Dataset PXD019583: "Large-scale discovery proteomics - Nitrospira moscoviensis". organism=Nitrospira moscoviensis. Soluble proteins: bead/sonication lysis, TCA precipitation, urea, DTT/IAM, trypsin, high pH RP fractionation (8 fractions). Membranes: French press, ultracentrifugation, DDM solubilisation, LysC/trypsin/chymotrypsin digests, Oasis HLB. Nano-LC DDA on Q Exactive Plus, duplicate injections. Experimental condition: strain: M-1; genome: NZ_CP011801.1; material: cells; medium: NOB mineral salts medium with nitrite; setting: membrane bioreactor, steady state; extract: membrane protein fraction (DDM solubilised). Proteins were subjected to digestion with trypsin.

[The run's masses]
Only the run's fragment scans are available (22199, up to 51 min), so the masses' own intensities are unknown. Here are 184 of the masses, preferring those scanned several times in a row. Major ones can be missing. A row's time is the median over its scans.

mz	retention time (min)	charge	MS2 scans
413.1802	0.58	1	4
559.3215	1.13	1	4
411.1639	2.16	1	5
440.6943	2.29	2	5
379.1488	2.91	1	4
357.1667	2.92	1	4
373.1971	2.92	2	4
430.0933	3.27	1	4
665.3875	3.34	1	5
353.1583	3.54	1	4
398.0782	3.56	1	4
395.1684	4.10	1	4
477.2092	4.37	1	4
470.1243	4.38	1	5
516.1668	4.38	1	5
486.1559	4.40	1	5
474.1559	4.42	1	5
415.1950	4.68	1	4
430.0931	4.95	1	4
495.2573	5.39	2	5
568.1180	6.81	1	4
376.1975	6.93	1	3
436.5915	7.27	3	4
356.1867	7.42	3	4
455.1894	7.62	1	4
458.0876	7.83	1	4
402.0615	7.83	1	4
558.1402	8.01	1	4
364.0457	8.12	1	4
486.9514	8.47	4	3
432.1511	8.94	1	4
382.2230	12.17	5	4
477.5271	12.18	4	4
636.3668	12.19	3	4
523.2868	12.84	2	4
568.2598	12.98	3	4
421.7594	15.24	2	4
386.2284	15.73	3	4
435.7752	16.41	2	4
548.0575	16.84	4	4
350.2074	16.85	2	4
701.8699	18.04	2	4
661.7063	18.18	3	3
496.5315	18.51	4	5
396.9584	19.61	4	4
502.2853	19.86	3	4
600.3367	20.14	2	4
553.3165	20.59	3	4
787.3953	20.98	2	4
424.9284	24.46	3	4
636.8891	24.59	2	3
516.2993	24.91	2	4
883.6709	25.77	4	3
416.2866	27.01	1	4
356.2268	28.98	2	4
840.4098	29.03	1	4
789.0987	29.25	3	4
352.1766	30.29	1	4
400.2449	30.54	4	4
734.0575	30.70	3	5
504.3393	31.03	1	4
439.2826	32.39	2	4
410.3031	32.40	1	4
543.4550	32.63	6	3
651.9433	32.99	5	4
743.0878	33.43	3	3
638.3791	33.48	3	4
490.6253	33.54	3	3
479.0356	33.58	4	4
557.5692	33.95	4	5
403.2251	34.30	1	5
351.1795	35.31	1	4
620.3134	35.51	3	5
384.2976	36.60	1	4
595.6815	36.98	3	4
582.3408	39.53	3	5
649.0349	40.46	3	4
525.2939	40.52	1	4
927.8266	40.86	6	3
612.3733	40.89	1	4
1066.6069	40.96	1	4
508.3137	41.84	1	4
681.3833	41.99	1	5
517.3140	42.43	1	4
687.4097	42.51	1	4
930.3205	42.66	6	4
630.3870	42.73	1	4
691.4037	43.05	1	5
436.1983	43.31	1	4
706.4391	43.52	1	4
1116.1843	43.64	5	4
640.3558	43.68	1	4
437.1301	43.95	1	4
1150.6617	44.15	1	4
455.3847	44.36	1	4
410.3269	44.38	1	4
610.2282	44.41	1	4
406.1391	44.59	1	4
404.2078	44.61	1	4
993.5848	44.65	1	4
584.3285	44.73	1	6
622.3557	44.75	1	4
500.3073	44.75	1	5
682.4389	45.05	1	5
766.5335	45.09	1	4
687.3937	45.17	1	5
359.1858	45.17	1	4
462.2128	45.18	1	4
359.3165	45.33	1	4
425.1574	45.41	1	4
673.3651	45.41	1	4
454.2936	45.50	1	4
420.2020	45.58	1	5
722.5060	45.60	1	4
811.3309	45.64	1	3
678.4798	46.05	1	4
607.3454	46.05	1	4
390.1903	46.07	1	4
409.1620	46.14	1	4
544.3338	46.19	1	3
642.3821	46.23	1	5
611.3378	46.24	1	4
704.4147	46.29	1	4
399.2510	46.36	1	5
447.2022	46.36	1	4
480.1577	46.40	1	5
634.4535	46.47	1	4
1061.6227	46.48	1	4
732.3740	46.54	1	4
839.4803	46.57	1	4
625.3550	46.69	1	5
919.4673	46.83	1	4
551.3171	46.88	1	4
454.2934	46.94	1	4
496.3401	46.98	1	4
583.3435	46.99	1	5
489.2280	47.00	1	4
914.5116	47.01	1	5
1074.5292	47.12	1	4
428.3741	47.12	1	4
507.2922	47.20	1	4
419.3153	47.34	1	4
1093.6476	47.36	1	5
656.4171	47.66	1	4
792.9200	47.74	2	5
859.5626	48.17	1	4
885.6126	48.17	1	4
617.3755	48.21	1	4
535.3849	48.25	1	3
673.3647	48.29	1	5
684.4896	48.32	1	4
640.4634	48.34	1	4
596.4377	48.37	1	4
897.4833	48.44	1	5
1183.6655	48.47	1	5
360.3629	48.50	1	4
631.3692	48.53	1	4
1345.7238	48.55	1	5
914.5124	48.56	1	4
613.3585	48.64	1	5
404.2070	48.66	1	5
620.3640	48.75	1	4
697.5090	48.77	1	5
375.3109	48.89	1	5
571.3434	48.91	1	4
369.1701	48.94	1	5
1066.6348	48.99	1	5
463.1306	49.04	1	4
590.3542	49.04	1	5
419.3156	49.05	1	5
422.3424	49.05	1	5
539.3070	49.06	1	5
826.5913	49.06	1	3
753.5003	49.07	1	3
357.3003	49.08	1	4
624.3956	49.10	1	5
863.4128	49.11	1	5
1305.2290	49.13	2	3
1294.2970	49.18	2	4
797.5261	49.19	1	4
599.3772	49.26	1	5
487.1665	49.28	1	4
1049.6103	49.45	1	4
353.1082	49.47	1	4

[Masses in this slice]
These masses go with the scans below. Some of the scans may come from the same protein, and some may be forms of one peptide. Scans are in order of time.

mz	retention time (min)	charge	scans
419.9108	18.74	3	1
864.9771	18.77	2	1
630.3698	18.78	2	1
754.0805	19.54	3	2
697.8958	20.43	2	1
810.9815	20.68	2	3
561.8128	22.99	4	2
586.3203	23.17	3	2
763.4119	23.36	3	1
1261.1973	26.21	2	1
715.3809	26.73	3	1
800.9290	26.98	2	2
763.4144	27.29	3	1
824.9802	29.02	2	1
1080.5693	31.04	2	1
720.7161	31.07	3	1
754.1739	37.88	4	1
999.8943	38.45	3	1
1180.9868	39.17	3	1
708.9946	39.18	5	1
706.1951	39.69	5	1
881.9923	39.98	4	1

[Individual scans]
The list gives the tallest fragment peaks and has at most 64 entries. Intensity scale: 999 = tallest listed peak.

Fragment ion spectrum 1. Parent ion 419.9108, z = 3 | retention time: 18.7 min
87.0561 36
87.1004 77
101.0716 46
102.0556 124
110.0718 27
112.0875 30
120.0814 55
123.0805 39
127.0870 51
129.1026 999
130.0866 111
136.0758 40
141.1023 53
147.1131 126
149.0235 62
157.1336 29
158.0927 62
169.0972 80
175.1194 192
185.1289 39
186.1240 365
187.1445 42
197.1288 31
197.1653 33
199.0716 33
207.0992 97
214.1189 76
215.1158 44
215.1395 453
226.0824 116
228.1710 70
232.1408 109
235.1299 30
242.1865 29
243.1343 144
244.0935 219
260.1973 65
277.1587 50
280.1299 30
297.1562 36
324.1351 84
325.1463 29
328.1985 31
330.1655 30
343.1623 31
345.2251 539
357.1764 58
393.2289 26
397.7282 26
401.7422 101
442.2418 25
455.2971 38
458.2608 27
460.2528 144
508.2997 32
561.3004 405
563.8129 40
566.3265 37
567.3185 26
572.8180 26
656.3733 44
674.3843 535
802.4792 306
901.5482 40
Annotation: 87.0561 = imm(N), 102.0556 = imm(E), 112.0875 = imm(R-NH3), 158.0927 = y1-NH3+, 175.1194 = y1+, 186.1240 = int NV-CO, 214.1189 = int NV, 215.1158 = y2-NH3+, 215.1395 = a2+, 226.0824 = int EN-H2O, 228.1710 = int VK, 232.1408 = y2+, 242.1865 = int KL, 243.1343 = b2+, 244.0935 = int EN, 328.1985 = y3-NH3+, 330.1655 = int LTD, 343.1623 = int ENV, 345.2251 = y3+, 357.1764 = b3+, 393.2289 = y7-NH3++, 401.7422 = y7++, 442.2418 = y4-H2O+, 455.2971 = int NVKL, 458.2608 = int KLTD, 460.2528 = y4+, 508.2997 = y9++, 561.3004 = y5+, 563.8129 = y10-H2O++, 566.3265 = b5-H2O+, 567.3185 = b5-NH3+, 572.8180 = y10++, 656.3733 = y6-H2O+, 674.3843 = y6+, 802.4792 = y7+, 901.5482 = y8+
Interpretation: LENVKLTDLGR
Estimated probability: 99%
Protein: Chaperonin GroEL (groEL, A0A0K2G9S5)

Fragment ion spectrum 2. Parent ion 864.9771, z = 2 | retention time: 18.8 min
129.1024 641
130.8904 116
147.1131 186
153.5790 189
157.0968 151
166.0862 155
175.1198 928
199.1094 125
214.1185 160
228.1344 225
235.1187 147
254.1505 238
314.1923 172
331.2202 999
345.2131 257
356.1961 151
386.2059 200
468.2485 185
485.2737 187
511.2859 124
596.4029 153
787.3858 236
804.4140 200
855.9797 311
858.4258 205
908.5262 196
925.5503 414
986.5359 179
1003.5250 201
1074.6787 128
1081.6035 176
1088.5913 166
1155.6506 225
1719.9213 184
Annotation: 175.1198 = y1+, 214.1185 = int NV, 228.1344 = int LN, 254.1505 = b3-H2O+, 314.1923 = y2-NH3+, 331.2202 = y2+, 356.1961 = int NVAA, 386.2059 = b4+, 468.2485 = b5-NH3+, 485.2737 = b5+, 787.3858 = y7-NH3+, 804.4140 = y7+, 855.9797 = precursor-H2O++, 858.4258 = y8-NH3+, 908.5262 = b10-NH3+, 925.5503 = b10+, 1155.6506 = y11-H2O+
Interpretation: GTLNVAAVKAPGFGDRR
Estimated probability: 90%
Protein: Chaperonin GroEL (groEL, A0A0K2G9S5)

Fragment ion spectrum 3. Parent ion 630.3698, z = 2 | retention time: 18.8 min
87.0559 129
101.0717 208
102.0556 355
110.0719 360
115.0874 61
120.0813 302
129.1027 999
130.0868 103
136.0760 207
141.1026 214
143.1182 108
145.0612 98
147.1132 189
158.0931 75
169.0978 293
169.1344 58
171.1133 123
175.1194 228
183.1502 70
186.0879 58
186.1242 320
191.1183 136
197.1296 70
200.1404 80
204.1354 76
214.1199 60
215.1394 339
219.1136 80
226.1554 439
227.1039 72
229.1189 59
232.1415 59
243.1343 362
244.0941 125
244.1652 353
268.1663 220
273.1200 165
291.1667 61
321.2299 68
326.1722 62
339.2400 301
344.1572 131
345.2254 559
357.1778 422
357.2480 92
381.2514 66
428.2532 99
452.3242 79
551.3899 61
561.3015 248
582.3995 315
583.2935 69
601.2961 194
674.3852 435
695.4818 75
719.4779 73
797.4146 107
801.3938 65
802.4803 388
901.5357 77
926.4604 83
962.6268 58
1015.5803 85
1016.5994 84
Annotation: 87.0559 = imm(N), 102.0556 = imm(E), 158.0931 = y1-NH3+, 175.1194 = y1+, 215.1394 = a2+, 232.1415 = y2+, 243.1343 = b2+, 345.2254 = y3+, 357.1778 = b3+, 561.3015 = y5+, 674.3852 = y6+, 802.4803 = y7+
Interpretation: LENVKLTDLGR as its M+2 isotope
Estimated probability: 99%
Protein: Chaperonin GroEL (groEL, A0A0K2G9S5)

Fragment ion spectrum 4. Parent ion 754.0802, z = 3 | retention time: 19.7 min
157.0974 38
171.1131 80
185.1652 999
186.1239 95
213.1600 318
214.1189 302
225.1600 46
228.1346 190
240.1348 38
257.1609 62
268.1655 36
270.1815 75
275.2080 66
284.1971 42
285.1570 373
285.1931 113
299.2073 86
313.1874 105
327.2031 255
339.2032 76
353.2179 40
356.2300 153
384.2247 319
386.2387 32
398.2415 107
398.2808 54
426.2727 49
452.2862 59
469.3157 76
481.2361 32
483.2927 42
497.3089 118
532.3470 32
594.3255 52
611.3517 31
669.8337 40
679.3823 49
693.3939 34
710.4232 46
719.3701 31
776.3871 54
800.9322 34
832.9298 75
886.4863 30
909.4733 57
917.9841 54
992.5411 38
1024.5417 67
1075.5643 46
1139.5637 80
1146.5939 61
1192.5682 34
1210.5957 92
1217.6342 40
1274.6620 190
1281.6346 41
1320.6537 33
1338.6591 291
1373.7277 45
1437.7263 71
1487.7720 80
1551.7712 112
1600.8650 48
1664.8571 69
Annotation: 157.0974 = int VG, 171.1131 = int VA, 185.1652 = a2+, 186.1239 = int NV-CO, 213.1600 = b2+, 214.1189 = int NV, 228.1346 = int IN, 270.1815 = b3+, 275.2080 = y2+, 284.1971 = int AVI, 285.1570 = int GGVA, 299.2073 = a4+, 313.1874 = int VGGV, 327.2031 = b4+, 384.2247 = int INVG, 386.2387 = y3-H2O+, 398.2415 = int AVIN, 426.2727 = b5+, 469.3157 = a6+, 497.3089 = b6+, 532.3470 = y4+, 669.8337 = y12++, 679.3823 = y5+, 719.3701 = y13++, 776.3871 = y14++, 800.9322 = y15-CH4SO++, 832.9298 = y15++, 909.4733 = y7+, 917.9841 = y17++, 992.5411 = y20-CH4SO++, 1024.5417 = y20++, 1075.5643 = y9-CH4SO+, 1139.5637 = y9+, 1210.5957 = y10+, 1217.6342 = y11-CH4SO+, 1274.6620 = y12-CH4SO+, 1281.6346 = y11+, 1320.6537 = y12-H2O+, 1338.6591 = y12+, 1373.7277 = y13-CH4SO+, 1437.7263 = y13+, 1487.7720 = y14-CH4SO+, 1551.7712 = y14+, 1600.8650 = y15-CH4SO+, 1664.8571 = y15+
Interpretation: IVGGVAVINVGAATETEM(ox)KEKK
Estimated probability: 99%
Protein: Chaperonin GroEL (groEL, A0A0K2G9S5)

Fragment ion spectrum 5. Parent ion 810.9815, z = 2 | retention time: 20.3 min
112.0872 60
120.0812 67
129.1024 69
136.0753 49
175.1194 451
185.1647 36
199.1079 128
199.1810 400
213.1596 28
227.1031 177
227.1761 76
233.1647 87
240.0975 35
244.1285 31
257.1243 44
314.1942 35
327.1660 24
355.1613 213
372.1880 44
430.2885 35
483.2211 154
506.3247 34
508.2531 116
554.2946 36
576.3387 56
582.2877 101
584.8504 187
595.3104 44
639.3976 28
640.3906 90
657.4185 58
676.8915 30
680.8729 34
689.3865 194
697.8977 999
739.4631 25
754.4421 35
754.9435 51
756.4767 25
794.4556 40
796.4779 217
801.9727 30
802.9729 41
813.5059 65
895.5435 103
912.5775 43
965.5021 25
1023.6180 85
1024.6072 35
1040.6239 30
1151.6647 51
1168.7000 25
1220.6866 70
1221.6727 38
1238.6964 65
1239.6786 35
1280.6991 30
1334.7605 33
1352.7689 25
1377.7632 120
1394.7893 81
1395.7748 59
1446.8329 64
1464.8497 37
Annotation: 112.0872 = imm(R-NH3), 175.1194 = y1+, 185.1647 = int IV-CO, 199.1079 = int PE-CO, 199.1810 = a2+, 213.1596 = int IV, 227.1031 = int PE, 227.1761 = b2+, 257.1243 = int QQ, 314.1942 = y2-NH3+, 355.1613 = int PEQ, 430.2885 = y3+, 483.2211 = int PEQQ, 576.3387 = y10-NH3++, 582.2877 = int PEQQV, 584.8504 = y10++, 640.3906 = y5-NH3+, 657.4185 = y5+, 689.3865 = y12-NH3++, 697.8977 = y12++, 739.4631 = y6-NH3+, 754.4421 = y13++, 754.9435 = y13++ isotope, 756.4767 = y6+, 796.4779 = y7-NH3+, 801.9727 = precursor-H2O++, 813.5059 = y7+, 895.5435 = y8-NH3+, 912.5775 = y8+, 1023.6180 = y9-NH3+, 1040.6239 = y9+, 1151.6647 = y10-NH3+, 1168.7000 = y10+, 1280.6991 = y11-NH3+, 1377.7632 = y12-NH3+, 1394.7893 = y12+, 1446.8329 = b13+
Interpretation: LIPEQQVGVNIVRR
Estimated probability: 99%
Protein: Chaperonin GroEL (groEL, A0A0K2G9S5)

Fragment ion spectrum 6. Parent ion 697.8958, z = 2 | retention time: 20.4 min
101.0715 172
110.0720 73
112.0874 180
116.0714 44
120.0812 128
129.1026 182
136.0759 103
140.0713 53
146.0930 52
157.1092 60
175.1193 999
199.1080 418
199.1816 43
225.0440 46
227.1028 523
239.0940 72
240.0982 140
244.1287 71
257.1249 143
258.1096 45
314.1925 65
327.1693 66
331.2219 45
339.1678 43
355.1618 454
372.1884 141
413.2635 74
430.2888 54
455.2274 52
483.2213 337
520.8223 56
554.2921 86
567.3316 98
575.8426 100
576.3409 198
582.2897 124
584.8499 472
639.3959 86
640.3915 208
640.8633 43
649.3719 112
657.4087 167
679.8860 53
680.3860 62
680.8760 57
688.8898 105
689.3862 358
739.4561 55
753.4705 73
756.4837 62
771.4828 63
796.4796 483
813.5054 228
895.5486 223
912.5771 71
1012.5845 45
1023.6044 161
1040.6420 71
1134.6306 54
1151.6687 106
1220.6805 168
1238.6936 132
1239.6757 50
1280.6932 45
Against scan 5, this peptide measures about 226.17 Da lighter. Shared peaks include that scan's y1+, y3+, y6+, y7+, y8+, y9+ and y10++. Moved by the same mass: scan 5's b13+ to 1220.6805 (b11+ here).
Annotation: 101.0715 = imm(Q), 112.0874 = imm(R-NH3), 157.1092 = y1-H2O+, 175.1193 = y1+, 199.1080 = a2+, 227.1028 = b2+, 240.0982 = int EQ-H2O, 257.1249 = int QQ, 258.1096 = int EQ, 314.1925 = y2-NH3+, 327.1693 = a3+, 331.2219 = y2+, 355.1618 = b3+, 413.2635 = y3-NH3+, 430.2888 = y3+, 455.2274 = a4+, 483.2213 = b4+, 520.8223 = y9++, 554.2921 = a5+, 576.3409 = y10-NH3++, 582.2897 = b5+, 584.8499 = y10++, 640.3915 = y5-NH3+, 640.8633 = y11-NH3++, 649.3719 = y11++, 688.8898 = precursor-H2O++, 689.3862 = precursor-NH3++, 739.4561 = y6-NH3+, 756.4837 = y6+, 796.4796 = y7-NH3+, 813.5054 = y7+, 895.5486 = y8-NH3+, 912.5771 = y8+, 1023.6044 = y9-NH3+, 1040.6420 = y9+, 1151.6687 = y10-NH3+, 1220.6805 = b11+
Interpretation: PEQQVGVNIVRR
Estimated probability: 99%
Protein: Chaperonin GroEL (groEL, A0A0K2G9S5)

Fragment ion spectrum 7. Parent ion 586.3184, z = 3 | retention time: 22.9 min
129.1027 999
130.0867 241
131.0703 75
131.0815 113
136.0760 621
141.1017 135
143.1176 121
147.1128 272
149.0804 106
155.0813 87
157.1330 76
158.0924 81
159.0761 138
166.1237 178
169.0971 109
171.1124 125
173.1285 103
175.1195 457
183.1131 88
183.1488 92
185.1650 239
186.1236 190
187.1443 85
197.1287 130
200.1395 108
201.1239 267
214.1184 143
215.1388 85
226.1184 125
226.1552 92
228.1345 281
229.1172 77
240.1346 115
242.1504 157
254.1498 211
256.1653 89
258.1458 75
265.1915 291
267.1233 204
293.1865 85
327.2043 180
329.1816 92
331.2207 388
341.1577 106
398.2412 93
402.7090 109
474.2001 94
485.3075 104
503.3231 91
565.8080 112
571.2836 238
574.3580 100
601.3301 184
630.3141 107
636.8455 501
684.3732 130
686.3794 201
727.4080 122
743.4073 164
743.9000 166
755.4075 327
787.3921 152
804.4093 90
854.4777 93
Compared with scan 2, the neutral mass is about 27.99 Da heavier. The peaks in common include that scan's y1+, y2+ and y7+.
Annotation: 131.0815 = a2+, 158.0924 = y1-NH3+, 159.0761 = b2+, 175.1195 = y1+, 226.1184 = int APG, 242.1504 = int VAA, 254.1498 = b3-H2O+, 327.2043 = int LNV, 329.1816 = int TLN, 331.2207 = y2+, 398.2412 = int LNVA, 402.7090 = y7++, 474.2001 = int PGFGD, 565.8080 = y10++, 601.3301 = y11++, 636.8455 = y12++, 686.3794 = y13++, 743.4073 = y14++, 787.3921 = y7-NH3+, 804.4093 = y7+
Interpretation: GTLNVAAVK(fo)APGFGDRR
Estimated probability: 85%
Protein: Chaperonin GroEL (groEL, A0A0K2G9S5)

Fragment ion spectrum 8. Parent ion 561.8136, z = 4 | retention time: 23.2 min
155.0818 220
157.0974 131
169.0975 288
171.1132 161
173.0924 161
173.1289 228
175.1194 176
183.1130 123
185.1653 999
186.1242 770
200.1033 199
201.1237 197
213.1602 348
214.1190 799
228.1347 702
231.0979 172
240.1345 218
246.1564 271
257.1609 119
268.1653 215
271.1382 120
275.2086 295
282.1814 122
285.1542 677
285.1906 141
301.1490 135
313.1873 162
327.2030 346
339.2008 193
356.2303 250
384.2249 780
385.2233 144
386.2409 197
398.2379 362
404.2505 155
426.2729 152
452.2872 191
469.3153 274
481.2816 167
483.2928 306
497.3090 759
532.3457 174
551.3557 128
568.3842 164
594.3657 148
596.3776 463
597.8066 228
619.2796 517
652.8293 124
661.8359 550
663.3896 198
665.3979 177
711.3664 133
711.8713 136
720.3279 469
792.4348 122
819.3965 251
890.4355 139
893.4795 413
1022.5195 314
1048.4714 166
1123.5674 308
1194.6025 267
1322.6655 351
Relative to scan 4, this peptide measures about 15.99 Da lighter. The peaks in common include scan 4's b2+, b4+, b5+, b6+, y2+ and y4+. Shifted by that mass: scan 4's y5+ to 663.3896, y7+ to 893.4795, y9+ to 1123.5674, y10+ to 1194.6025, y12+ to 1322.6655.
Annotation: 185.1653 = a2+, 200.1033 = int GAA, 213.1602 = b2+, 214.1190 = int VGG, 228.1347 = int GVA, 271.1382 = int NVG, 275.2086 = y2+, 285.1542 = int GGVA, 301.1490 = int GAAT, 313.1873 = int VGGV, 327.2030 = b4+, 384.2249 = int INVG, 386.2409 = y3-H2O+, 398.2379 = int AVIN, 404.2505 = y3+, 426.2729 = b5+, 469.3153 = a6+, 497.3090 = b6+, 532.3457 = y4+, 568.3842 = a7+, 596.3776 = b7+, 597.8066 = y10++, 652.8293 = y12-H2O++, 661.8359 = y12++, 663.3896 = y5+, 711.3664 = y13++, 711.8713 = y13++ isotope, 792.4348 = y6+, 893.4795 = y7+, 1022.5195 = y8+, 1123.5674 = y9+, 1194.6025 = y10+, 1322.6655 = y12+
Interpretation: IVGGVAVINVGAATETEMKEKK
Estimated probability: 99%
Protein: Chaperonin GroEL (groEL, A0A0K2G9S5)

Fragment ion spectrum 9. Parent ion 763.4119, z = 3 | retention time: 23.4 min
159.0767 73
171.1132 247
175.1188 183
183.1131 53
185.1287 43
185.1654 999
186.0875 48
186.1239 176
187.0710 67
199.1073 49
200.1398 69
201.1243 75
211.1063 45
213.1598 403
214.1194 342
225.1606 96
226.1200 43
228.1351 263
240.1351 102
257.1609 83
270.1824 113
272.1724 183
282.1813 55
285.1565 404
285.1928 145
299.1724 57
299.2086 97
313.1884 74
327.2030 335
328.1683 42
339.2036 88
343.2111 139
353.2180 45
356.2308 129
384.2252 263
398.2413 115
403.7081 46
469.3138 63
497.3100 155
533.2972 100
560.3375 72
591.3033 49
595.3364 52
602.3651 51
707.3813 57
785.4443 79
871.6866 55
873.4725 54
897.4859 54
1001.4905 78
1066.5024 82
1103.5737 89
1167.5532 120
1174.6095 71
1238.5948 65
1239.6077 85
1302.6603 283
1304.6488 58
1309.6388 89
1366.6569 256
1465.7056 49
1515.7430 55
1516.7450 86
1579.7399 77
Compared with scan 4, the neutral mass is about 28.00 Da heavier. The peaks in common include scan 4's b2+, b3+, b4+ and b6+. Moved by the same mass: scan 4's y4+ to 560.3375, y5+ to 707.3813, y9+ to 1167.5532, y10+ to 1238.5948, y11+ to 1309.6388.
Annotation: 185.1654 = a2+, 213.1598 = b2+, 214.1194 = int VGG, 228.1351 = int GVA, 270.1824 = b3+, 285.1565 = int GGVA, 285.1928 = y2-H2O+, 299.1724 = int VGAA, 299.2086 = a4+, 313.1884 = int VGGV, 327.2030 = b4+, 384.2252 = int INVG, 398.2413 = int AVIN, 469.3138 = a6+, 497.3100 = b6+, 560.3375 = y4+, 707.3813 = y5+, 873.4725 = y7-CH4SO+, 1066.5024 = y8+, 1167.5532 = y9+, 1238.5948 = y10+, 1239.6077 = y10+ isotope, 1302.6603 = y12-CH4SO+, 1309.6388 = y11+, 1366.6569 = y12+, 1465.7056 = y13+, 1579.7399 = y14+
Interpretation: IVGGVAVINVGAATETEM(ox)KEK(fo)K
Estimated probability: 75%
Close rivals: IVGGVAVINVGAATETEM(ox)K(fo)EKK, 10%
Localization is not certain.
Protein: Chaperonin GroEL (groEL, A0A0K2G9S5)

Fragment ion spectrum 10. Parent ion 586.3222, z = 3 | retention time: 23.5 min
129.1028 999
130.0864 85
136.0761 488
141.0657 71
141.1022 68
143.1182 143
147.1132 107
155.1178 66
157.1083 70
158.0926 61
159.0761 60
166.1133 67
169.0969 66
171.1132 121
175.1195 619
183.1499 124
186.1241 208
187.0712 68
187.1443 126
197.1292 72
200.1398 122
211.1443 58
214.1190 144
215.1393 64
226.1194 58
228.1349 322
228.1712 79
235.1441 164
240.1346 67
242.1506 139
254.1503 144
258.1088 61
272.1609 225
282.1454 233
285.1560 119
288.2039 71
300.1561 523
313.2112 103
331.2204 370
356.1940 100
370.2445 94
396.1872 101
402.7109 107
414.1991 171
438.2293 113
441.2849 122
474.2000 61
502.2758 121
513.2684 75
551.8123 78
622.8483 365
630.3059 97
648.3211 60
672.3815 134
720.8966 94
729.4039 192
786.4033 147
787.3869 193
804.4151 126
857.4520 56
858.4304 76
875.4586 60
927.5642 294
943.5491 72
The same precursor as scan 7. A modification may sit on another residue here, which would move the fragments between the two sites. The peaks in common include scan 7's y1+, y2+, y7+ and y7++.
Annotation: 141.1022 = int AP-CO, 143.1182 = int VA-CO, 157.1083 = y1-H2O+, 158.0926 = y1-NH3+, 159.0761 = a2+, 166.1133 = y2++, 169.0969 = int AP, 171.1132 = int VA, 175.1195 = y1+, 186.1241 = int NV-CO, 187.0712 = b2+, 187.1443 = int TL-CO, 197.1292 = int TL-H2O, 200.1398 = int KA, 214.1190 = int NV, 215.1393 = int TL, 226.1194 = int APG, 228.1349 = int LN, 228.1712 = int VK, 242.1506 = int VAA, 272.1609 = a3+, 282.1454 = b3-H2O+, 285.1560 = int NVA, 300.1561 = b3+, 313.2112 = y2-H2O+, 331.2204 = y2+, 356.1940 = int NVAA, 370.2445 = int AAVK, 396.1872 = b4-H2O+, 402.7109 = y7++, 414.1991 = b4+, 438.2293 = y8++, 474.2000 = int PGFGD, 502.2758 = y9++, 513.2684 = b5+, 551.8123 = y10++, 622.8483 = y12++, 672.3815 = y13++, 720.8966 = y14-NH3++, 729.4039 = y14++, 786.4033 = y7-H2O+, 787.3869 = y7-NH3+, 804.4151 = y7+, 858.4304 = y8-NH3+, 875.4586 = y8+
Interpretation: (fo)-GTLNVAAVKAPGFGDRR
Estimated probability: 85%
Protein: Chaperonin GroEL (groEL, A0A0K2G9S5)

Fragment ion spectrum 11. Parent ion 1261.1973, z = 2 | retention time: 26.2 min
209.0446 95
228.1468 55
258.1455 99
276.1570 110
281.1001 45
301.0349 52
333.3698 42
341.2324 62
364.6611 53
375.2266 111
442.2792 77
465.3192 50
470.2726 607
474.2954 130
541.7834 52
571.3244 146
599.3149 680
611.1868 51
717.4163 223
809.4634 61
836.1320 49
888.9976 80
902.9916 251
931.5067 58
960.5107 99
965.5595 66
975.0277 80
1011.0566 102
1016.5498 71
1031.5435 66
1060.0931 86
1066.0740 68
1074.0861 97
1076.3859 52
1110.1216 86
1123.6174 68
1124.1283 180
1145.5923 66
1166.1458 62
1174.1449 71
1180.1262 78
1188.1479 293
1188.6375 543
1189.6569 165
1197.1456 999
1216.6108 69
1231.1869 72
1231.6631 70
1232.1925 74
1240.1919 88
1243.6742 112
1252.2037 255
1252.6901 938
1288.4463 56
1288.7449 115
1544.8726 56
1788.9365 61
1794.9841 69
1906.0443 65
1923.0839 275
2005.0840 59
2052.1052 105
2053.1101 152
Annotation: 228.1468 = b2+, 258.1455 = y2-H2O+, 276.1570 = y2+, 341.2324 = b3+, 375.2266 = y3+, 442.2792 = a4+, 470.2726 = b4+, 474.2954 = y4+, 571.3244 = a5+, 599.3149 = b5+, 717.4163 = y7+, 809.4634 = b7+, 902.9916 = b17++, 931.5067 = b18++, 960.5107 = y10+, 965.5595 = b8+, 975.0277 = b19++, 1031.5435 = y11+, 1074.0861 = b21++, 1123.6174 = b22++, 1124.1283 = b22++ isotope, 1145.5923 = y12+, 1174.1449 = y23-H2O++, 1188.1479 = b23++, 1189.6569 = b10-NH3+, 1216.6108 = y13+, 1252.2037 = precursor-H2O++, 1252.6901 = precursor-NH3++, 1288.7449 = b11-NH3+, 1544.8726 = b14-NH3+, 1906.0443 = y19-NH3+, 1923.0839 = y19+, 2052.1052 = y20+, 2053.1101 = y20+ isotope
Interpretation: RALEEPIRQIVANAGGEGSVVVEK
Estimated probability: 99%
Protein: Chaperonin GroEL (groEL, A0A0K2G9S5)

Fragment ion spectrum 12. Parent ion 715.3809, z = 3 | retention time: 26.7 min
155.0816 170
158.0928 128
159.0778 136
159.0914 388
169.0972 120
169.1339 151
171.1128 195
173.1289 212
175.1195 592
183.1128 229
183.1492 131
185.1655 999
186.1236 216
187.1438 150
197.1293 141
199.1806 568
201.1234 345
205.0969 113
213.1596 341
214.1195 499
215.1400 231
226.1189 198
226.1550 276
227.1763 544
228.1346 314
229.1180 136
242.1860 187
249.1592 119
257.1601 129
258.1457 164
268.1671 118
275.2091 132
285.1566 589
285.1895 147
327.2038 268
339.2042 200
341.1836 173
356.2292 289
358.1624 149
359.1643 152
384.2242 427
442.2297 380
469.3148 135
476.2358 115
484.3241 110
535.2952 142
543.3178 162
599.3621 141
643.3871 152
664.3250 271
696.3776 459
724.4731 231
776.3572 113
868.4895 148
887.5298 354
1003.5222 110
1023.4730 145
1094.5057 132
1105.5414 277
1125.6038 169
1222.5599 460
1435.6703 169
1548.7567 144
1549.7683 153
Annotation: 185.1655 = a2+, 213.1596 = b2+, 214.1195 = int VGG, 228.1346 = int GVA, 242.1860 = a3+, 258.1457 = y2-H2O+, 285.1566 = int GGVA, 327.2038 = b4+, 384.2242 = int INVG, 535.2952 = y4+, 664.3250 = y5+, 776.3572 = y6-NH3+, 1023.4730 = y8+, 1094.5057 = y9+, 1222.5599 = y11+, 1435.6703 = y13+, 1548.7567 = y14+, 1549.7683 = y14+ isotope
Interpretation: IVGGVAVINVGAATET(fo)EMKEK
Estimated probability: 25%
Close rivals: IVGGVAVINVGAAT(fo)ETEMKEK, 15%
Localization is not certain.
Protein: Chaperonin GroEL (groEL, A0A0K2G9S5), if the peptide is right

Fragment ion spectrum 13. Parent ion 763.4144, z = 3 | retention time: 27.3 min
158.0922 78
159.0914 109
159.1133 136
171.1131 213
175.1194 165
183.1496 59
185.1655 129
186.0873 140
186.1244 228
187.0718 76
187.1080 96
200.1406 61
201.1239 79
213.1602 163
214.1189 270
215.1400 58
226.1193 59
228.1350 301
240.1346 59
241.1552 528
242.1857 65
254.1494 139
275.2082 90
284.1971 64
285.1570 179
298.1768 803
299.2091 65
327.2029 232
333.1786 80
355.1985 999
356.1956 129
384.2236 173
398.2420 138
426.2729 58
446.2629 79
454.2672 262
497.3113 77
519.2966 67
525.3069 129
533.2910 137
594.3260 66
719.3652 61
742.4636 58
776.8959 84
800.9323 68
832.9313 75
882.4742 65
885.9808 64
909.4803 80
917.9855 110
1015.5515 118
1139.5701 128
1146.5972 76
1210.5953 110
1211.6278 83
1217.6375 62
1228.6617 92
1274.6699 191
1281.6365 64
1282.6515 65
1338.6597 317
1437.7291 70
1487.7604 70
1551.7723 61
Relative to scan 4, this peptide measures about 28.00 Da heavier. Recurring here: that scan's y10+, y11+, y12+, y13+, y13++, y14+, y15++ and y17++. Moved by the same mass: that scan's b2+ to 241.1552, b3+ to 298.1768, b4+ to 355.1985, b5+ to 454.2672, b6+ to 525.3069.
Annotation: 171.1131 = int VA, 186.1244 = int NV-CO, 200.1406 = int IN-CO, 213.1602 = a2+, 214.1189 = int NV, 228.1350 = int IN, 241.1552 = b2+, 275.2082 = y2+, 284.1971 = int AVI, 285.1570 = int GGVA, 298.1768 = b3+, 327.2029 = a4+, 355.1985 = b4+, 384.2236 = int INVG, 398.2420 = int AVIN, 426.2729 = a5+, 454.2672 = b5+, 497.3113 = a6+, 525.3069 = b6+, 719.3652 = y13++, 800.9323 = y15-CH4SO++, 832.9313 = y15++, 882.4742 = y16++, 885.9808 = y17-CH4SO++, 909.4803 = y7+, 917.9855 = y17++, 1139.5701 = y9+, 1146.5972 = y10-CH4SO+, 1210.5953 = y10+, 1217.6375 = y11-CH4SO+, 1274.6699 = y12-CH4SO+, 1281.6365 = y11+, 1338.6597 = y12+, 1437.7291 = y13+, 1551.7723 = y14+
Interpretation: (fo)-IVGGVAVINVGAATETEM(ox)KEKK
Estimated probability: 90%
Protein: Chaperonin GroEL (groEL, A0A0K2G9S5)

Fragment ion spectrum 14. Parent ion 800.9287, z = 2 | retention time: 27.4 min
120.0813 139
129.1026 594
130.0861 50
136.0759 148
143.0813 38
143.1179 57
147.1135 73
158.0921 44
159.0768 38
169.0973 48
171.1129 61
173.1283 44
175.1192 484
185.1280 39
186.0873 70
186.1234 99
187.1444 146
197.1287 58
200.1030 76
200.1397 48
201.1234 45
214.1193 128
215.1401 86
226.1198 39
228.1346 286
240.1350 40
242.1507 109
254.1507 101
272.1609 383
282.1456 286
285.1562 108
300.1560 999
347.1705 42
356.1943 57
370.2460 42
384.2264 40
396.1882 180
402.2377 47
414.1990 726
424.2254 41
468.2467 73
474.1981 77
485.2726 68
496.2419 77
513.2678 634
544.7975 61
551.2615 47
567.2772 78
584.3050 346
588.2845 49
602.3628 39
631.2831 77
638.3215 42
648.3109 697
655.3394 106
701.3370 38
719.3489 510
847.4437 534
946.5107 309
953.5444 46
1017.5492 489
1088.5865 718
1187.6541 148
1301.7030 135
Relative to scan 10, the neutral mass is about 156.10 Da lighter. The peaks in common include that scan's b3+, b4+, b5+ and y1+. Moved by the same mass, divided by the ion's charge: scan 10's y7+ to 648.3109 (y6+ here), y8+ to 719.3489 (y7+ here), y9++ to 424.2254 (y8++ here), y12++ to 544.7975 (y11++ here).
Annotation: 120.0813 = imm(F), 143.0813 = int AA, 143.1179 = int VA-CO, 158.0921 = y1-NH3+, 159.0768 = a2+, 169.0973 = int AP, 171.1129 = int VA, 175.1192 = y1+, 186.1234 = int NV-CO, 187.1444 = int TL-CO, 197.1287 = int TL-H2O, 200.1397 = int KA, 214.1193 = int NV, 215.1401 = int TL, 226.1198 = int APG, 228.1346 = int LN, 242.1507 = int VAA, 272.1609 = a3+, 282.1456 = b3-H2O+, 285.1562 = int NVA, 300.1560 = b3+, 347.1705 = y3+, 356.1943 = int NVAA, 370.2460 = int AAVK, 396.1882 = b4-H2O+, 414.1990 = b4+, 424.2254 = y8++, 474.1981 = int PGFGD, 485.2726 = a5+, 496.2419 = b5-NH3+, 513.2678 = b5+, 544.7975 = y11++, 551.2615 = y5+, 567.2772 = b6-NH3+, 584.3050 = b6+, 631.2831 = y6-NH3+, 638.3215 = b7-NH3+, 648.3109 = y6+, 655.3394 = b7+, 701.3370 = y7-H2O+, 719.3489 = y7+, 847.4437 = y8+, 946.5107 = y9+, 953.5444 = b10+, 1017.5492 = y10+, 1088.5865 = y11+, 1187.6541 = y12+, 1301.7030 = y13+
Interpretation: (fo)-GTLNVAAVKAPGFGDR
Estimated probability: 55%
Close rivals: GT(fo)LNVAAVKAPGFGDR, 5%
Localization is not certain.
Protein: Chaperonin GroEL (groEL, A0A0K2G9S5), if the peptide is right

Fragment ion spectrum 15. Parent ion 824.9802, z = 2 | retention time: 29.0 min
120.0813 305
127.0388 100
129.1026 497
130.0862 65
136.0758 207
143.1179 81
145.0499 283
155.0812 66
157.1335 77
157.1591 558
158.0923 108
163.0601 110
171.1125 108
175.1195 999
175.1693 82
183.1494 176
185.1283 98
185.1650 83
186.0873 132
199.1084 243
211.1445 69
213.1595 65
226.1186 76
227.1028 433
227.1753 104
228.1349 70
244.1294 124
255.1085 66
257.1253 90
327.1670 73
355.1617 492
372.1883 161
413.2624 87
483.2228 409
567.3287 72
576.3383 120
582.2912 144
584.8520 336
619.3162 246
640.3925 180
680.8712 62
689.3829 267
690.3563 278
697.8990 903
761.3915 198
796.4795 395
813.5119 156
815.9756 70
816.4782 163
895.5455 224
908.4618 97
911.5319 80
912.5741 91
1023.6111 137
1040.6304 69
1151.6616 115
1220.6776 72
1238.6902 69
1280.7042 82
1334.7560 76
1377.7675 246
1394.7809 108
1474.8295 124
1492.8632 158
Annotation: 158.0923 = y1-NH3+, 175.1195 = y1+, 183.1494 = int IP-CO, 185.1650 = int IV-CO, 199.1084 = int PE-CO, 211.1445 = int IP, 213.1595 = int IV, 227.1028 = int PE, 227.1753 = a2+, 228.1349 = int QV, 257.1253 = int QQ, 355.1617 = int PEQ, 413.2624 = y3-NH3+, 483.2228 = int PEQQ, 576.3383 = y10-NH3++, 582.2912 = int PEQQV, 584.8520 = y10++, 640.3925 = y5-NH3+, 689.3829 = y12-NH3++, 697.8990 = y12++, 796.4795 = y7-NH3+, 813.5119 = y7+, 815.9756 = precursor-H2O++, 816.4782 = precursor-NH3++, 895.5455 = y8-NH3+, 912.5741 = y8+, 1023.6111 = y9-NH3+, 1040.6304 = y9+, 1151.6616 = y10-NH3+, 1280.7042 = y11-NH3+, 1377.7675 = y12-NH3+, 1394.7809 = y12+, 1474.8295 = b13+
Interpretation: (fo)-LIPEQQVGVNIVRR
Estimated probability: 40%
Protein: Chaperonin GroEL (groEL, A0A0K2G9S5), if the peptide is right

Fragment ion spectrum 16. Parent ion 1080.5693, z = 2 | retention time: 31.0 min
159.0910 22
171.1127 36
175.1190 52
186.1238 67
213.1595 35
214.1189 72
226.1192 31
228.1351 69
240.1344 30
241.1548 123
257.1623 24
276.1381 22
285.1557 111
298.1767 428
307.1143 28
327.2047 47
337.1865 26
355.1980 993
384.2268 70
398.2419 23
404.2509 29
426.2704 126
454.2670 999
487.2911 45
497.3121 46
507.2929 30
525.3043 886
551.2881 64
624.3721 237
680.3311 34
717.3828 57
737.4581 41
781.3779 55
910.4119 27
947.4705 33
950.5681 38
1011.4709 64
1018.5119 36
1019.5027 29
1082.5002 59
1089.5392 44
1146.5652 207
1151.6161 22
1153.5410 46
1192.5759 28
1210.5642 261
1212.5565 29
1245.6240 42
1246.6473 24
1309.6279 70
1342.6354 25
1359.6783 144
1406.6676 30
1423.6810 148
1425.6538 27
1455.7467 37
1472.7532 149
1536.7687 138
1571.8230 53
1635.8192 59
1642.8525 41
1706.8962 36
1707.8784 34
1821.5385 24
Against scan 13, the neutral mass is about 128.10 Da lighter. Shared peaks include that scan's b2+, b3+, b4+, b5+ and b6+. Shifted by that mass: scan 13's y7+ to 781.3779 (y6+ here), y9+ to 1011.4709 (y8+ here), y10+ to 1082.5002 (y9+ here), y11+ to 1153.5410 (y10+ here), y12+ to 1210.5642 (y11+ here).
Annotation: 171.1127 = int VA, 186.1238 = int NV-CO, 213.1595 = a2+, 214.1189 = int NV, 228.1351 = int IN, 241.1548 = b2+, 276.1381 = int M(ox)K, 285.1557 = int GGVA, 298.1767 = b3+, 327.2047 = a4+, 337.1865 = b4-H2O+, 355.1980 = b4+, 384.2268 = int INVG, 398.2419 = int AVIN, 404.2509 = y3+, 426.2704 = a5+, 454.2670 = b5+, 487.2911 = y4-CH4SO+, 497.3121 = a6+, 507.2929 = b6-H2O+, 525.3043 = b6+, 551.2881 = y4+, 624.3721 = b7+, 680.3311 = y5+, 717.3828 = y6-CH4SO+, 737.4581 = b8+, 781.3779 = y6+, 910.4119 = y7+, 947.4705 = y8-CH4SO+, 950.5681 = b10+, 1011.4709 = y8+, 1018.5119 = y9-CH4SO+, 1082.5002 = y9+, 1089.5392 = y10-CH4SO+, 1146.5652 = y11-CH4SO+, 1153.5410 = y10+, 1210.5642 = y11+, 1309.6279 = y12+, 1359.6783 = y13-CH4SO+, 1423.6810 = y13+, 1472.7532 = y14-CH4SO+, 1536.7687 = y14+, 1571.8230 = y15-CH4SO+, 1635.8192 = y15+
Interpretation: (fo)-IVGGVAVINVGAATETEM(ox)KEK
Estimated probability: 90%
Protein: Chaperonin GroEL (groEL, A0A0K2G9S5)

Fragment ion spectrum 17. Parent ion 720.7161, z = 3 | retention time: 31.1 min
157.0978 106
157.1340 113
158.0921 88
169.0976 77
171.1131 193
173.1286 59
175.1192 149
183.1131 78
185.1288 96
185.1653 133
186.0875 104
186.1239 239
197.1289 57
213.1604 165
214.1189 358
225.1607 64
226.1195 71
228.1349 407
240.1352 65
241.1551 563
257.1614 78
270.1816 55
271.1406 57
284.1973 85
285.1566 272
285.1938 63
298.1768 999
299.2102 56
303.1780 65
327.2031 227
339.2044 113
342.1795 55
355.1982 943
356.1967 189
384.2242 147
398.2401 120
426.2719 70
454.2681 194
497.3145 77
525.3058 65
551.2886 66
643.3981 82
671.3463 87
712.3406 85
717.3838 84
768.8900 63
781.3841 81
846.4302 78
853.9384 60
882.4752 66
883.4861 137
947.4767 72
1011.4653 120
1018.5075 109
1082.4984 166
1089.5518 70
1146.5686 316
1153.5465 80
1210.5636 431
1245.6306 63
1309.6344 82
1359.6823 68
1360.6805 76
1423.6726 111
The same neutral mass as scan 16, in a different charge state and at about the same time. Shared peaks include scan 16's y4+, y6+, y8+, y9+, y10+, y11+, y12+ and y13+.
Annotation: 157.0978 = int VG, 171.1131 = int VA, 186.1239 = int NV-CO, 213.1604 = a2+, 214.1189 = int NV, 228.1349 = int IN, 241.1551 = b2+, 270.1816 = a3+, 271.1406 = int NVG, 284.1973 = int AVI, 285.1566 = int GGVA, 298.1768 = b3+, 327.2031 = a4+, 342.1795 = int NVGA, 355.1982 = b4+, 384.2242 = int INVG, 398.2401 = int AVIN, 426.2719 = a5+, 454.2681 = b5+, 525.3058 = b6+, 551.2886 = y4+, 712.3406 = y13++, 717.3838 = y6-CH4SO+, 768.8900 = y14++, 781.3841 = y6+, 853.9384 = y16++, 947.4767 = y8-CH4SO+, 1011.4653 = y8+, 1018.5075 = y9-CH4SO+, 1082.4984 = y9+, 1089.5518 = y10-CH4SO+, 1146.5686 = y11-CH4SO+, 1153.5465 = y10+, 1210.5636 = y11+, 1245.6306 = y12-CH4SO+, 1309.6344 = y12+, 1359.6823 = y13-CH4SO+, 1360.6805 = y13-CH4SO+ isotope, 1423.6726 = y13+
Interpretation: (fo)-IVGGVAVINVGAATETEM(ox)KEK
Estimated probability: 85%
Protein: Chaperonin GroEL (groEL, A0A0K2G9S5)

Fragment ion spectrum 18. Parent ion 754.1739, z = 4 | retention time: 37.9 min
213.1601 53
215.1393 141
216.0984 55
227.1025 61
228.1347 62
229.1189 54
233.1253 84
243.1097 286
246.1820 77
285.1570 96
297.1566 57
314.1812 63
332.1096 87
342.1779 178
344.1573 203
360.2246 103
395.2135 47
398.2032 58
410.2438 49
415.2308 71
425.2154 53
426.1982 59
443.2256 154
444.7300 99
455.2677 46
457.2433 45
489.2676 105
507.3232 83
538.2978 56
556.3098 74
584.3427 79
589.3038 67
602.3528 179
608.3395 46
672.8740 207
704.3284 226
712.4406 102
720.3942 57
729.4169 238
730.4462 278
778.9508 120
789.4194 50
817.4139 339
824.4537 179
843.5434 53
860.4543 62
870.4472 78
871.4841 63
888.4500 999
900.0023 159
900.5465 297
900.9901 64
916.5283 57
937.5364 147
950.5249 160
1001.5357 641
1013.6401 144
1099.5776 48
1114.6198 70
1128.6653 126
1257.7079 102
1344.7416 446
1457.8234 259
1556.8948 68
Annotation: 213.1601 = int VI, 215.1393 = int LT, 216.0984 = int TGG, 228.1347 = int QV, 229.1189 = int DI, 243.1097 = int GGQ, 246.1820 = y2+, 285.1570 = int GQV, 332.1096 = int SED, 342.1779 = int GGQV, 344.1573 = b6-NH3++, 360.2246 = y3+, 444.7300 = b8++, 489.2676 = y4+, 507.3232 = y9++, 584.3427 = y5-H2O+, 589.3038 = b5+, 602.3528 = y5+, 608.3395 = b11++, 672.8740 = y12++, 704.3284 = b6+, 712.4406 = y6-H2O+, 729.4169 = y13++, 730.4462 = y6+, 778.9508 = y14++, 789.4194 = a7+, 817.4139 = b7+, 824.4537 = b8-CH4SO+, 860.4543 = a8+, 870.4472 = b8-H2O+, 871.4841 = y16++, 888.4500 = b8+, 900.0023 = y17++, 900.5465 = y8+, 937.5364 = b9-CH4SO+, 950.5249 = y18++, 1001.5357 = b9+, 1013.6401 = y9+, 1114.6198 = b10+, 1128.6653 = y10+, 1257.7079 = y11+, 1344.7416 = y12+, 1457.8234 = y13+, 1556.8948 = y14+
Interpretation: KAM(ox)LEDIAILTGGQVISEDLGIKLENVK
Estimated probability: 90%
Protein: Chaperonin GroEL (groEL, A0A0K2G9S5)

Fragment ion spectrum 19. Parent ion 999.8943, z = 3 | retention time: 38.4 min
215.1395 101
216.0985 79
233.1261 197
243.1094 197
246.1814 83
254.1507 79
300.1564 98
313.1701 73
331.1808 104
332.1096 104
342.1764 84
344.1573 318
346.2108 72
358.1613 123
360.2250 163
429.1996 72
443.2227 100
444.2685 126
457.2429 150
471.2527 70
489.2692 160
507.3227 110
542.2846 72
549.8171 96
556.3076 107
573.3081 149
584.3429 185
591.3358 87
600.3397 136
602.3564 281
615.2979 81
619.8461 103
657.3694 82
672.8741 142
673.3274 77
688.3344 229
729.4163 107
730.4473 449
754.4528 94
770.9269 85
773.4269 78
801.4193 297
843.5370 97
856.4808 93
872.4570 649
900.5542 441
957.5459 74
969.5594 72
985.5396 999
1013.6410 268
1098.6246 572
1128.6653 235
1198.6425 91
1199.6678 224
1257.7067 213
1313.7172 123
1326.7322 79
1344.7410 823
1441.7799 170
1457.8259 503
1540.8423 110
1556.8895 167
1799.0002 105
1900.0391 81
Relative to scan 18, this peptide measures about 16.01 Da lighter. Recurring here: that scan's y9++, y10+, y11+, y12+, y12++, y13+, y13++ and y14+. Shifted by that mass: scan 18's b5+ to 573.3081, b6+ to 688.3344, b7+ to 801.4193, b8+ to 872.4570, b9+ to 985.5396.
Annotation: 215.1395 = int LT, 216.0985 = int TGG, 243.1094 = int GGQ, 246.1814 = y2+, 300.1564 = int DIA, 313.1701 = b3-H2O+, 331.1808 = b3+, 332.1096 = int SED, 342.1764 = int GGQV, 344.1573 = int TGGQ, 358.1613 = int LED, 360.2250 = y3+, 429.1996 = int EDIA, 444.2685 = b4+, 471.2527 = y4-H2O+, 489.2692 = y4+, 507.3227 = y9++, 549.8171 = b10++, 573.3081 = b5+, 584.3429 = y5-H2O+, 591.3358 = b11-H2O++, 600.3397 = b11++, 602.3564 = y5+, 619.8461 = b12-H2O++, 672.8741 = y12++, 688.3344 = b6+, 729.4163 = y13++, 730.4473 = y6+, 770.9269 = b15++, 773.4269 = a7+, 801.4193 = b7+, 843.5370 = y7+, 872.4570 = b8+, 900.5542 = y8+, 957.5459 = a9+, 985.5396 = b9+, 1013.6410 = y9+, 1098.6246 = b10+, 1128.6653 = y10+, 1199.6678 = b11+, 1257.7067 = y11+, 1313.7172 = b13+, 1326.7322 = y12-H2O+, 1344.7410 = y12+, 1441.7799 = b14+, 1457.8259 = y13+, 1540.8423 = b15+, 1556.8895 = y14+, 1799.0002 = y17+, 1900.0391 = y18+
Interpretation: KAMLEDIAILTGGQVISEDLGIKLENVK
Estimated probability: 99%
Protein: Chaperonin GroEL (groEL, A0A0K2G9S5)

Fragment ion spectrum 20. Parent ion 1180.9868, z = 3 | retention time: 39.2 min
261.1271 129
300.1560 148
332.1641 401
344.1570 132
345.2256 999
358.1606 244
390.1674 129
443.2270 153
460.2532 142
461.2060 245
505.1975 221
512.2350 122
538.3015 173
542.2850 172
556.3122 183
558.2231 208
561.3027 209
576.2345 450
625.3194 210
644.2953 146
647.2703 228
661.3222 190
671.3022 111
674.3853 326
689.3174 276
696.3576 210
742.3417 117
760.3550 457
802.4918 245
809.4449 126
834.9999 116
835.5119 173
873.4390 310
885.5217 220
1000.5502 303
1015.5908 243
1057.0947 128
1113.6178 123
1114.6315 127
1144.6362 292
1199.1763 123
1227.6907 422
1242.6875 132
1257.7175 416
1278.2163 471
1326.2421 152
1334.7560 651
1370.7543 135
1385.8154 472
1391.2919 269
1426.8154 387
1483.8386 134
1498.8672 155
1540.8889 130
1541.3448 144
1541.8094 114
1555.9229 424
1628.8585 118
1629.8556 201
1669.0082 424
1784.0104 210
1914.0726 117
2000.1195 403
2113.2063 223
Against scan 1, the neutral mass is about 2283.23 Da heavier. Shared peaks include that scan's y3+, y4+, y5+, y6+ and y7+.
Annotation: 261.1271 = int M(ox)L, 300.1560 = int DIA, 332.1641 = b3+, 344.1570 = int TGGQ, 345.2256 = y3+, 358.1606 = int LED, 390.1674 = int M(ox)LE, 443.2270 = y4-NH3+, 460.2532 = y4+, 461.2060 = b4+, 505.1975 = int M(ox)LED, 512.2350 = b5-CH4SO+, 558.2231 = b5-H2O+, 561.3027 = y5+, 576.2345 = b5+, 625.3194 = b6-CH4SO+, 661.3222 = a6+, 671.3022 = b6-H2O+, 674.3853 = y6+, 689.3174 = b6+, 696.3576 = b7-CH4SO+, 742.3417 = b7-H2O+, 760.3550 = b7+, 802.4918 = y7+, 809.4449 = b8-CH4SO+, 834.9999 = y15++, 873.4390 = b8+, 1000.5502 = y18++, 1015.5908 = y9+, 1057.0947 = y19++, 1144.6362 = y10+, 1199.1763 = y22++, 1227.6907 = y23++, 1257.7175 = y11+, 1278.2163 = y24++, 1326.2421 = y25-NH3++, 1334.7560 = y25++, 1385.8154 = y12+, 1391.2919 = y26++, 1426.8154 = y27++, 1540.8889 = y29++, 1541.3448 = b29++, 1541.8094 = b15+, 1555.9229 = y14+, 1628.8585 = b16+, 1629.8556 = b16+ isotope, 1669.0082 = y15+, 1784.0104 = y16+, 2000.1195 = y18+, 2113.2063 = y19+
Interpretation: AM(ox)LEDIAILTGGQVISEDLGIKLENVKLTDLGR
Estimated probability: 99%
Protein: Chaperonin GroEL (groEL, A0A0K2G9S5)

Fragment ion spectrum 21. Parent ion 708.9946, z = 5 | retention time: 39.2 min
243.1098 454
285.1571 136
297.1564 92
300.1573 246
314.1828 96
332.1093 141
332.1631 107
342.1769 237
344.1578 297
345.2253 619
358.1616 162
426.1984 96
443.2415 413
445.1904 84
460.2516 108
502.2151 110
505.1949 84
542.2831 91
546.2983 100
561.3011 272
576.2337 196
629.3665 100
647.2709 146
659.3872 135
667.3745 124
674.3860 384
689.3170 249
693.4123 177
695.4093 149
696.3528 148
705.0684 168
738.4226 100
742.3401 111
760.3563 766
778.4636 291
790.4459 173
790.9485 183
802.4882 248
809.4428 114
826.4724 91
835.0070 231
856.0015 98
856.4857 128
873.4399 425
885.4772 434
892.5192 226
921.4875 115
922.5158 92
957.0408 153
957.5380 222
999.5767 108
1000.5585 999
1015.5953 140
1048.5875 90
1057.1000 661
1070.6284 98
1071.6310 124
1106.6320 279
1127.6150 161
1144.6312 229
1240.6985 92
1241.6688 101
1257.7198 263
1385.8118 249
The same neutral mass as scan 20, at another charge and at about the same time. The peaks in common include scan 20's y6+, y9+, y10+, y11+, y12+, y15++, y18++ and y19++.
Annotation: 243.1098 = int GGQ, 285.1571 = int GQV, 300.1573 = int DIA, 332.1093 = int SED, 332.1631 = b3+, 342.1769 = int GGQV, 344.1578 = int TGGQ, 345.2253 = y3+, 358.1616 = int LED, 445.1904 = int ISED, 460.2516 = y4+, 505.1949 = int M(ox)LED, 561.3011 = y5+, 576.2337 = b5+, 629.3665 = y11++, 667.3745 = y18+++, 674.3860 = y6+, 689.3170 = b6+, 693.4123 = y12++, 696.3528 = b7-CH4SO+, 705.0684 = y19+++, 742.3401 = b7-H2O+, 760.3563 = b7+, 778.4636 = y14++, 809.4428 = b8-CH4SO+, 835.0070 = y15++, 873.4399 = b8+, 892.5192 = y16++, 957.0408 = y17++, 957.5380 = y17++ isotope, 1000.5585 = y18++, 1015.5953 = y9+, 1048.5875 = y19-NH3++, 1057.1000 = y19++, 1106.6320 = y20++, 1127.6150 = y10-NH3+, 1144.6312 = y10+, 1240.6985 = y11-NH3+, 1257.7198 = y11+, 1385.8118 = y12+
Interpretation: AM(ox)LEDIAILTGGQVISEDLGIKLENVKLTDLGR
Estimated probability: 99%
Protein: Chaperonin GroEL (groEL, A0A0K2G9S5)

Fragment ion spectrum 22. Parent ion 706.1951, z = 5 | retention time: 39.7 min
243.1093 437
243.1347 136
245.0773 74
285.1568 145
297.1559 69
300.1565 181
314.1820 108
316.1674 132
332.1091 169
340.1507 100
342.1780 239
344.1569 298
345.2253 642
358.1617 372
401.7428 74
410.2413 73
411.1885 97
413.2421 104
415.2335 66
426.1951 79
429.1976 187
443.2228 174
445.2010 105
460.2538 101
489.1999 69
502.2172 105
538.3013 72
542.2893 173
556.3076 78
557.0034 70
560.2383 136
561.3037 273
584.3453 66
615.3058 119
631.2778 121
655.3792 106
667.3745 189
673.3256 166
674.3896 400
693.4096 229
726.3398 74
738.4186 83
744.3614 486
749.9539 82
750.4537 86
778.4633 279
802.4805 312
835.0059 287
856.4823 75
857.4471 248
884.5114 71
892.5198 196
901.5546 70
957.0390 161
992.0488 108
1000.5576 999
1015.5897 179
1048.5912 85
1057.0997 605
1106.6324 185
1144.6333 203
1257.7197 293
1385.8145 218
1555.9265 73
Annotation: 243.1093 = int GGQ, 243.1347 = int LE, 245.0773 = int ED, 285.1568 = int GQV, 300.1565 = int DIA, 316.1674 = b3+, 332.1091 = int SED, 340.1507 = int LED-H2O, 342.1780 = int GGQV, 344.1569 = int TGGQ, 345.2253 = y3+, 358.1617 = int LED, 401.7428 = y7++, 413.2421 = int DIAI, 429.1976 = int EDIA, 443.2228 = y4-NH3+, 460.2538 = y4+, 489.1999 = int MLED, 557.0034 = y15+++, 560.2383 = b5+, 561.3037 = y5+, 667.3745 = y18+++, 673.3256 = b6+, 674.3896 = y6+, 693.4096 = y12++, 744.3614 = b7+, 749.9539 = y13++, 750.4537 = y13++ isotope, 778.4633 = y14++, 802.4805 = y7+, 835.0059 = y15++, 857.4471 = b8+, 892.5198 = y16++, 901.5546 = y8+, 957.0390 = y17++, 992.0488 = y18-NH3++, 1000.5576 = y18++, 1015.5897 = y9+, 1048.5912 = y19-NH3++, 1057.0997 = y19++, 1106.6324 = y20++, 1144.6333 = y10+, 1257.7197 = y11+, 1385.8145 = y12+, 1555.9265 = y14+
Interpretation: AMLEDIAILTGGQVISEDLGIKLENVKLTDLGR as its M+2 isotope
Estimated probability: 98%
Protein: Chaperonin GroEL (groEL, A0A0K2G9S5)

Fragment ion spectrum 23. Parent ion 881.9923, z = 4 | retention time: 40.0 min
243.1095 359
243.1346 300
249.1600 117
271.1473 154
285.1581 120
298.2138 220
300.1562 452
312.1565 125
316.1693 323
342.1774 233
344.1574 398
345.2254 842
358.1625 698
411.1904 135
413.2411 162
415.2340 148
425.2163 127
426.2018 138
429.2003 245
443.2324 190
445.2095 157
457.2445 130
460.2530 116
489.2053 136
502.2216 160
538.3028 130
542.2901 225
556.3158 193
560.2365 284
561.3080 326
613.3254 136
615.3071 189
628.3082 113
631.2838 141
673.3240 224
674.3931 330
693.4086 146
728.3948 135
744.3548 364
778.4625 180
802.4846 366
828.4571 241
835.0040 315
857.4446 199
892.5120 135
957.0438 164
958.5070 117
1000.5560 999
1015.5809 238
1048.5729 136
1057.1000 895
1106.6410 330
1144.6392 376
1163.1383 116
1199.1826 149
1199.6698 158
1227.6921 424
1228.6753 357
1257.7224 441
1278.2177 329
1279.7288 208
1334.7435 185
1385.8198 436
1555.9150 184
Relative to scan 21, the neutral mass is about 16.00 Da lighter. Shared peaks include that scan's y12++, y14++, y15++, y16++, y17++, y18++, y19++ and y20++. Moved by the same mass: that scan's b3+ to 316.1693, b5+ to 560.2365, b6+ to 673.3240, b7+ to 744.3548, b8+ to 857.4446.
Annotation: 243.1095 = int GGQ, 243.1346 = int LE, 285.1581 = int GQV, 298.2138 = int IAI, 300.1562 = int DIA, 316.1693 = b3+, 342.1774 = int GGQV, 344.1574 = int TGGQ, 345.2254 = y3+, 358.1625 = int LED, 413.2411 = int DIAI, 429.2003 = int EDIA, 443.2324 = y4-NH3+, 445.2095 = b4+, 460.2530 = y4+, 489.2053 = int MLED, 560.2365 = b5+, 561.3080 = y5+, 673.3240 = b6+, 674.3931 = y6+, 693.4086 = y12++, 744.3548 = b7+, 778.4625 = y14++, 802.4846 = y7+, 835.0040 = y15++, 857.4446 = b8+, 892.5120 = y16++, 957.0438 = y17++, 1000.5560 = y18++, 1015.5809 = y9+, 1048.5729 = y19-NH3++, 1057.1000 = y19++, 1106.6410 = y20++, 1144.6392 = y10+, 1199.1826 = y22++, 1227.6921 = y23++, 1257.7224 = y11+, 1278.2177 = y24++, 1334.7435 = y25++, 1385.8198 = y12+, 1555.9150 = y14+
Interpretation: AMLEDIAILTGGQVISEDLGIKLENVKLTDLGR
Estimated probability: 99%
Protein: Chaperonin GroEL (groEL, A0A0K2G9S5)

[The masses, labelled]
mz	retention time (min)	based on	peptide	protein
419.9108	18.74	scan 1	LENVKLTDLGR	groEL
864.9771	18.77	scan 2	GTLNVAAVKAPGFGDRR	groEL
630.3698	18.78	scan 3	LENVKLTDLGR as its M+2 isotope	groEL
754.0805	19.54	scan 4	IVGGVAVINVGAATETEM(ox)KEKK	groEL
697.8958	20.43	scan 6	PEQQVGVNIVRR	groEL
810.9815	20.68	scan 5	LIPEQQVGVNIVRR	groEL
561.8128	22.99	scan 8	IVGGVAVINVGAATETEMKEKK	groEL
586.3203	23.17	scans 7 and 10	GTLNVAAVK(fo)APGFGDRR	groEL
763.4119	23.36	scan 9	IVGGVAVINVGAATETEM(ox)KEK(fo)K (site uncertain)	groEL
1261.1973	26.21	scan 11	RALEEPIRQIVANAGGEGSVVVEK	groEL
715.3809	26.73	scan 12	IVGGVAVINVGAATET(fo)EMKEK (only a guess)	groEL, if the peptide is right
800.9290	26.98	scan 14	(fo)-GTLNVAAVKAPGFGDR (uncertain)	groEL, if the peptide is right
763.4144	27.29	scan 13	(fo)-IVGGVAVINVGAATETEM(ox)KEKK	groEL
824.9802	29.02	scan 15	(fo)-LIPEQQVGVNIVRR (only a guess)	groEL, if the peptide is right
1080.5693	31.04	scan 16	(fo)-IVGGVAVINVGAATETEM(ox)KEK	groEL
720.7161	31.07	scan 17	(fo)-IVGGVAVINVGAATETEM(ox)KEK	groEL
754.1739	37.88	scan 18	KAM(ox)LEDIAILTGGQVISEDLGIKLENVK	groEL
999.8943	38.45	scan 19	KAMLEDIAILTGGQVISEDLGIKLENVK	groEL
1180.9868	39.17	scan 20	AM(ox)LEDIAILTGGQVISEDLGIKLENVKLTDLGR	groEL
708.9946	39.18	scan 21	AM(ox)LEDIAILTGGQVISEDLGIKLENVKLTDLGR	groEL
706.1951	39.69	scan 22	AMLEDIAILTGGQVISEDLGIKLENVKLTDLGR as its M+2 isotope	groEL
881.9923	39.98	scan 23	AMLEDIAILTGGQVISEDLGIKLENVKLTDLGR	groEL

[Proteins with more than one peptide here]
- Scans 1, 2, 3, 4, 5, 6, 7, 8, 9, 10, 11, 13, 16, 17, 18, 19, 20, 21, 22 and 23: 9 peptides of Chaperonin GroEL (groEL, A0A0K2G9S5). These scans cover residues 268-318, 371-392 and 430-466 of its 545 residues. Scans 12, 14 and 15 may belong here too.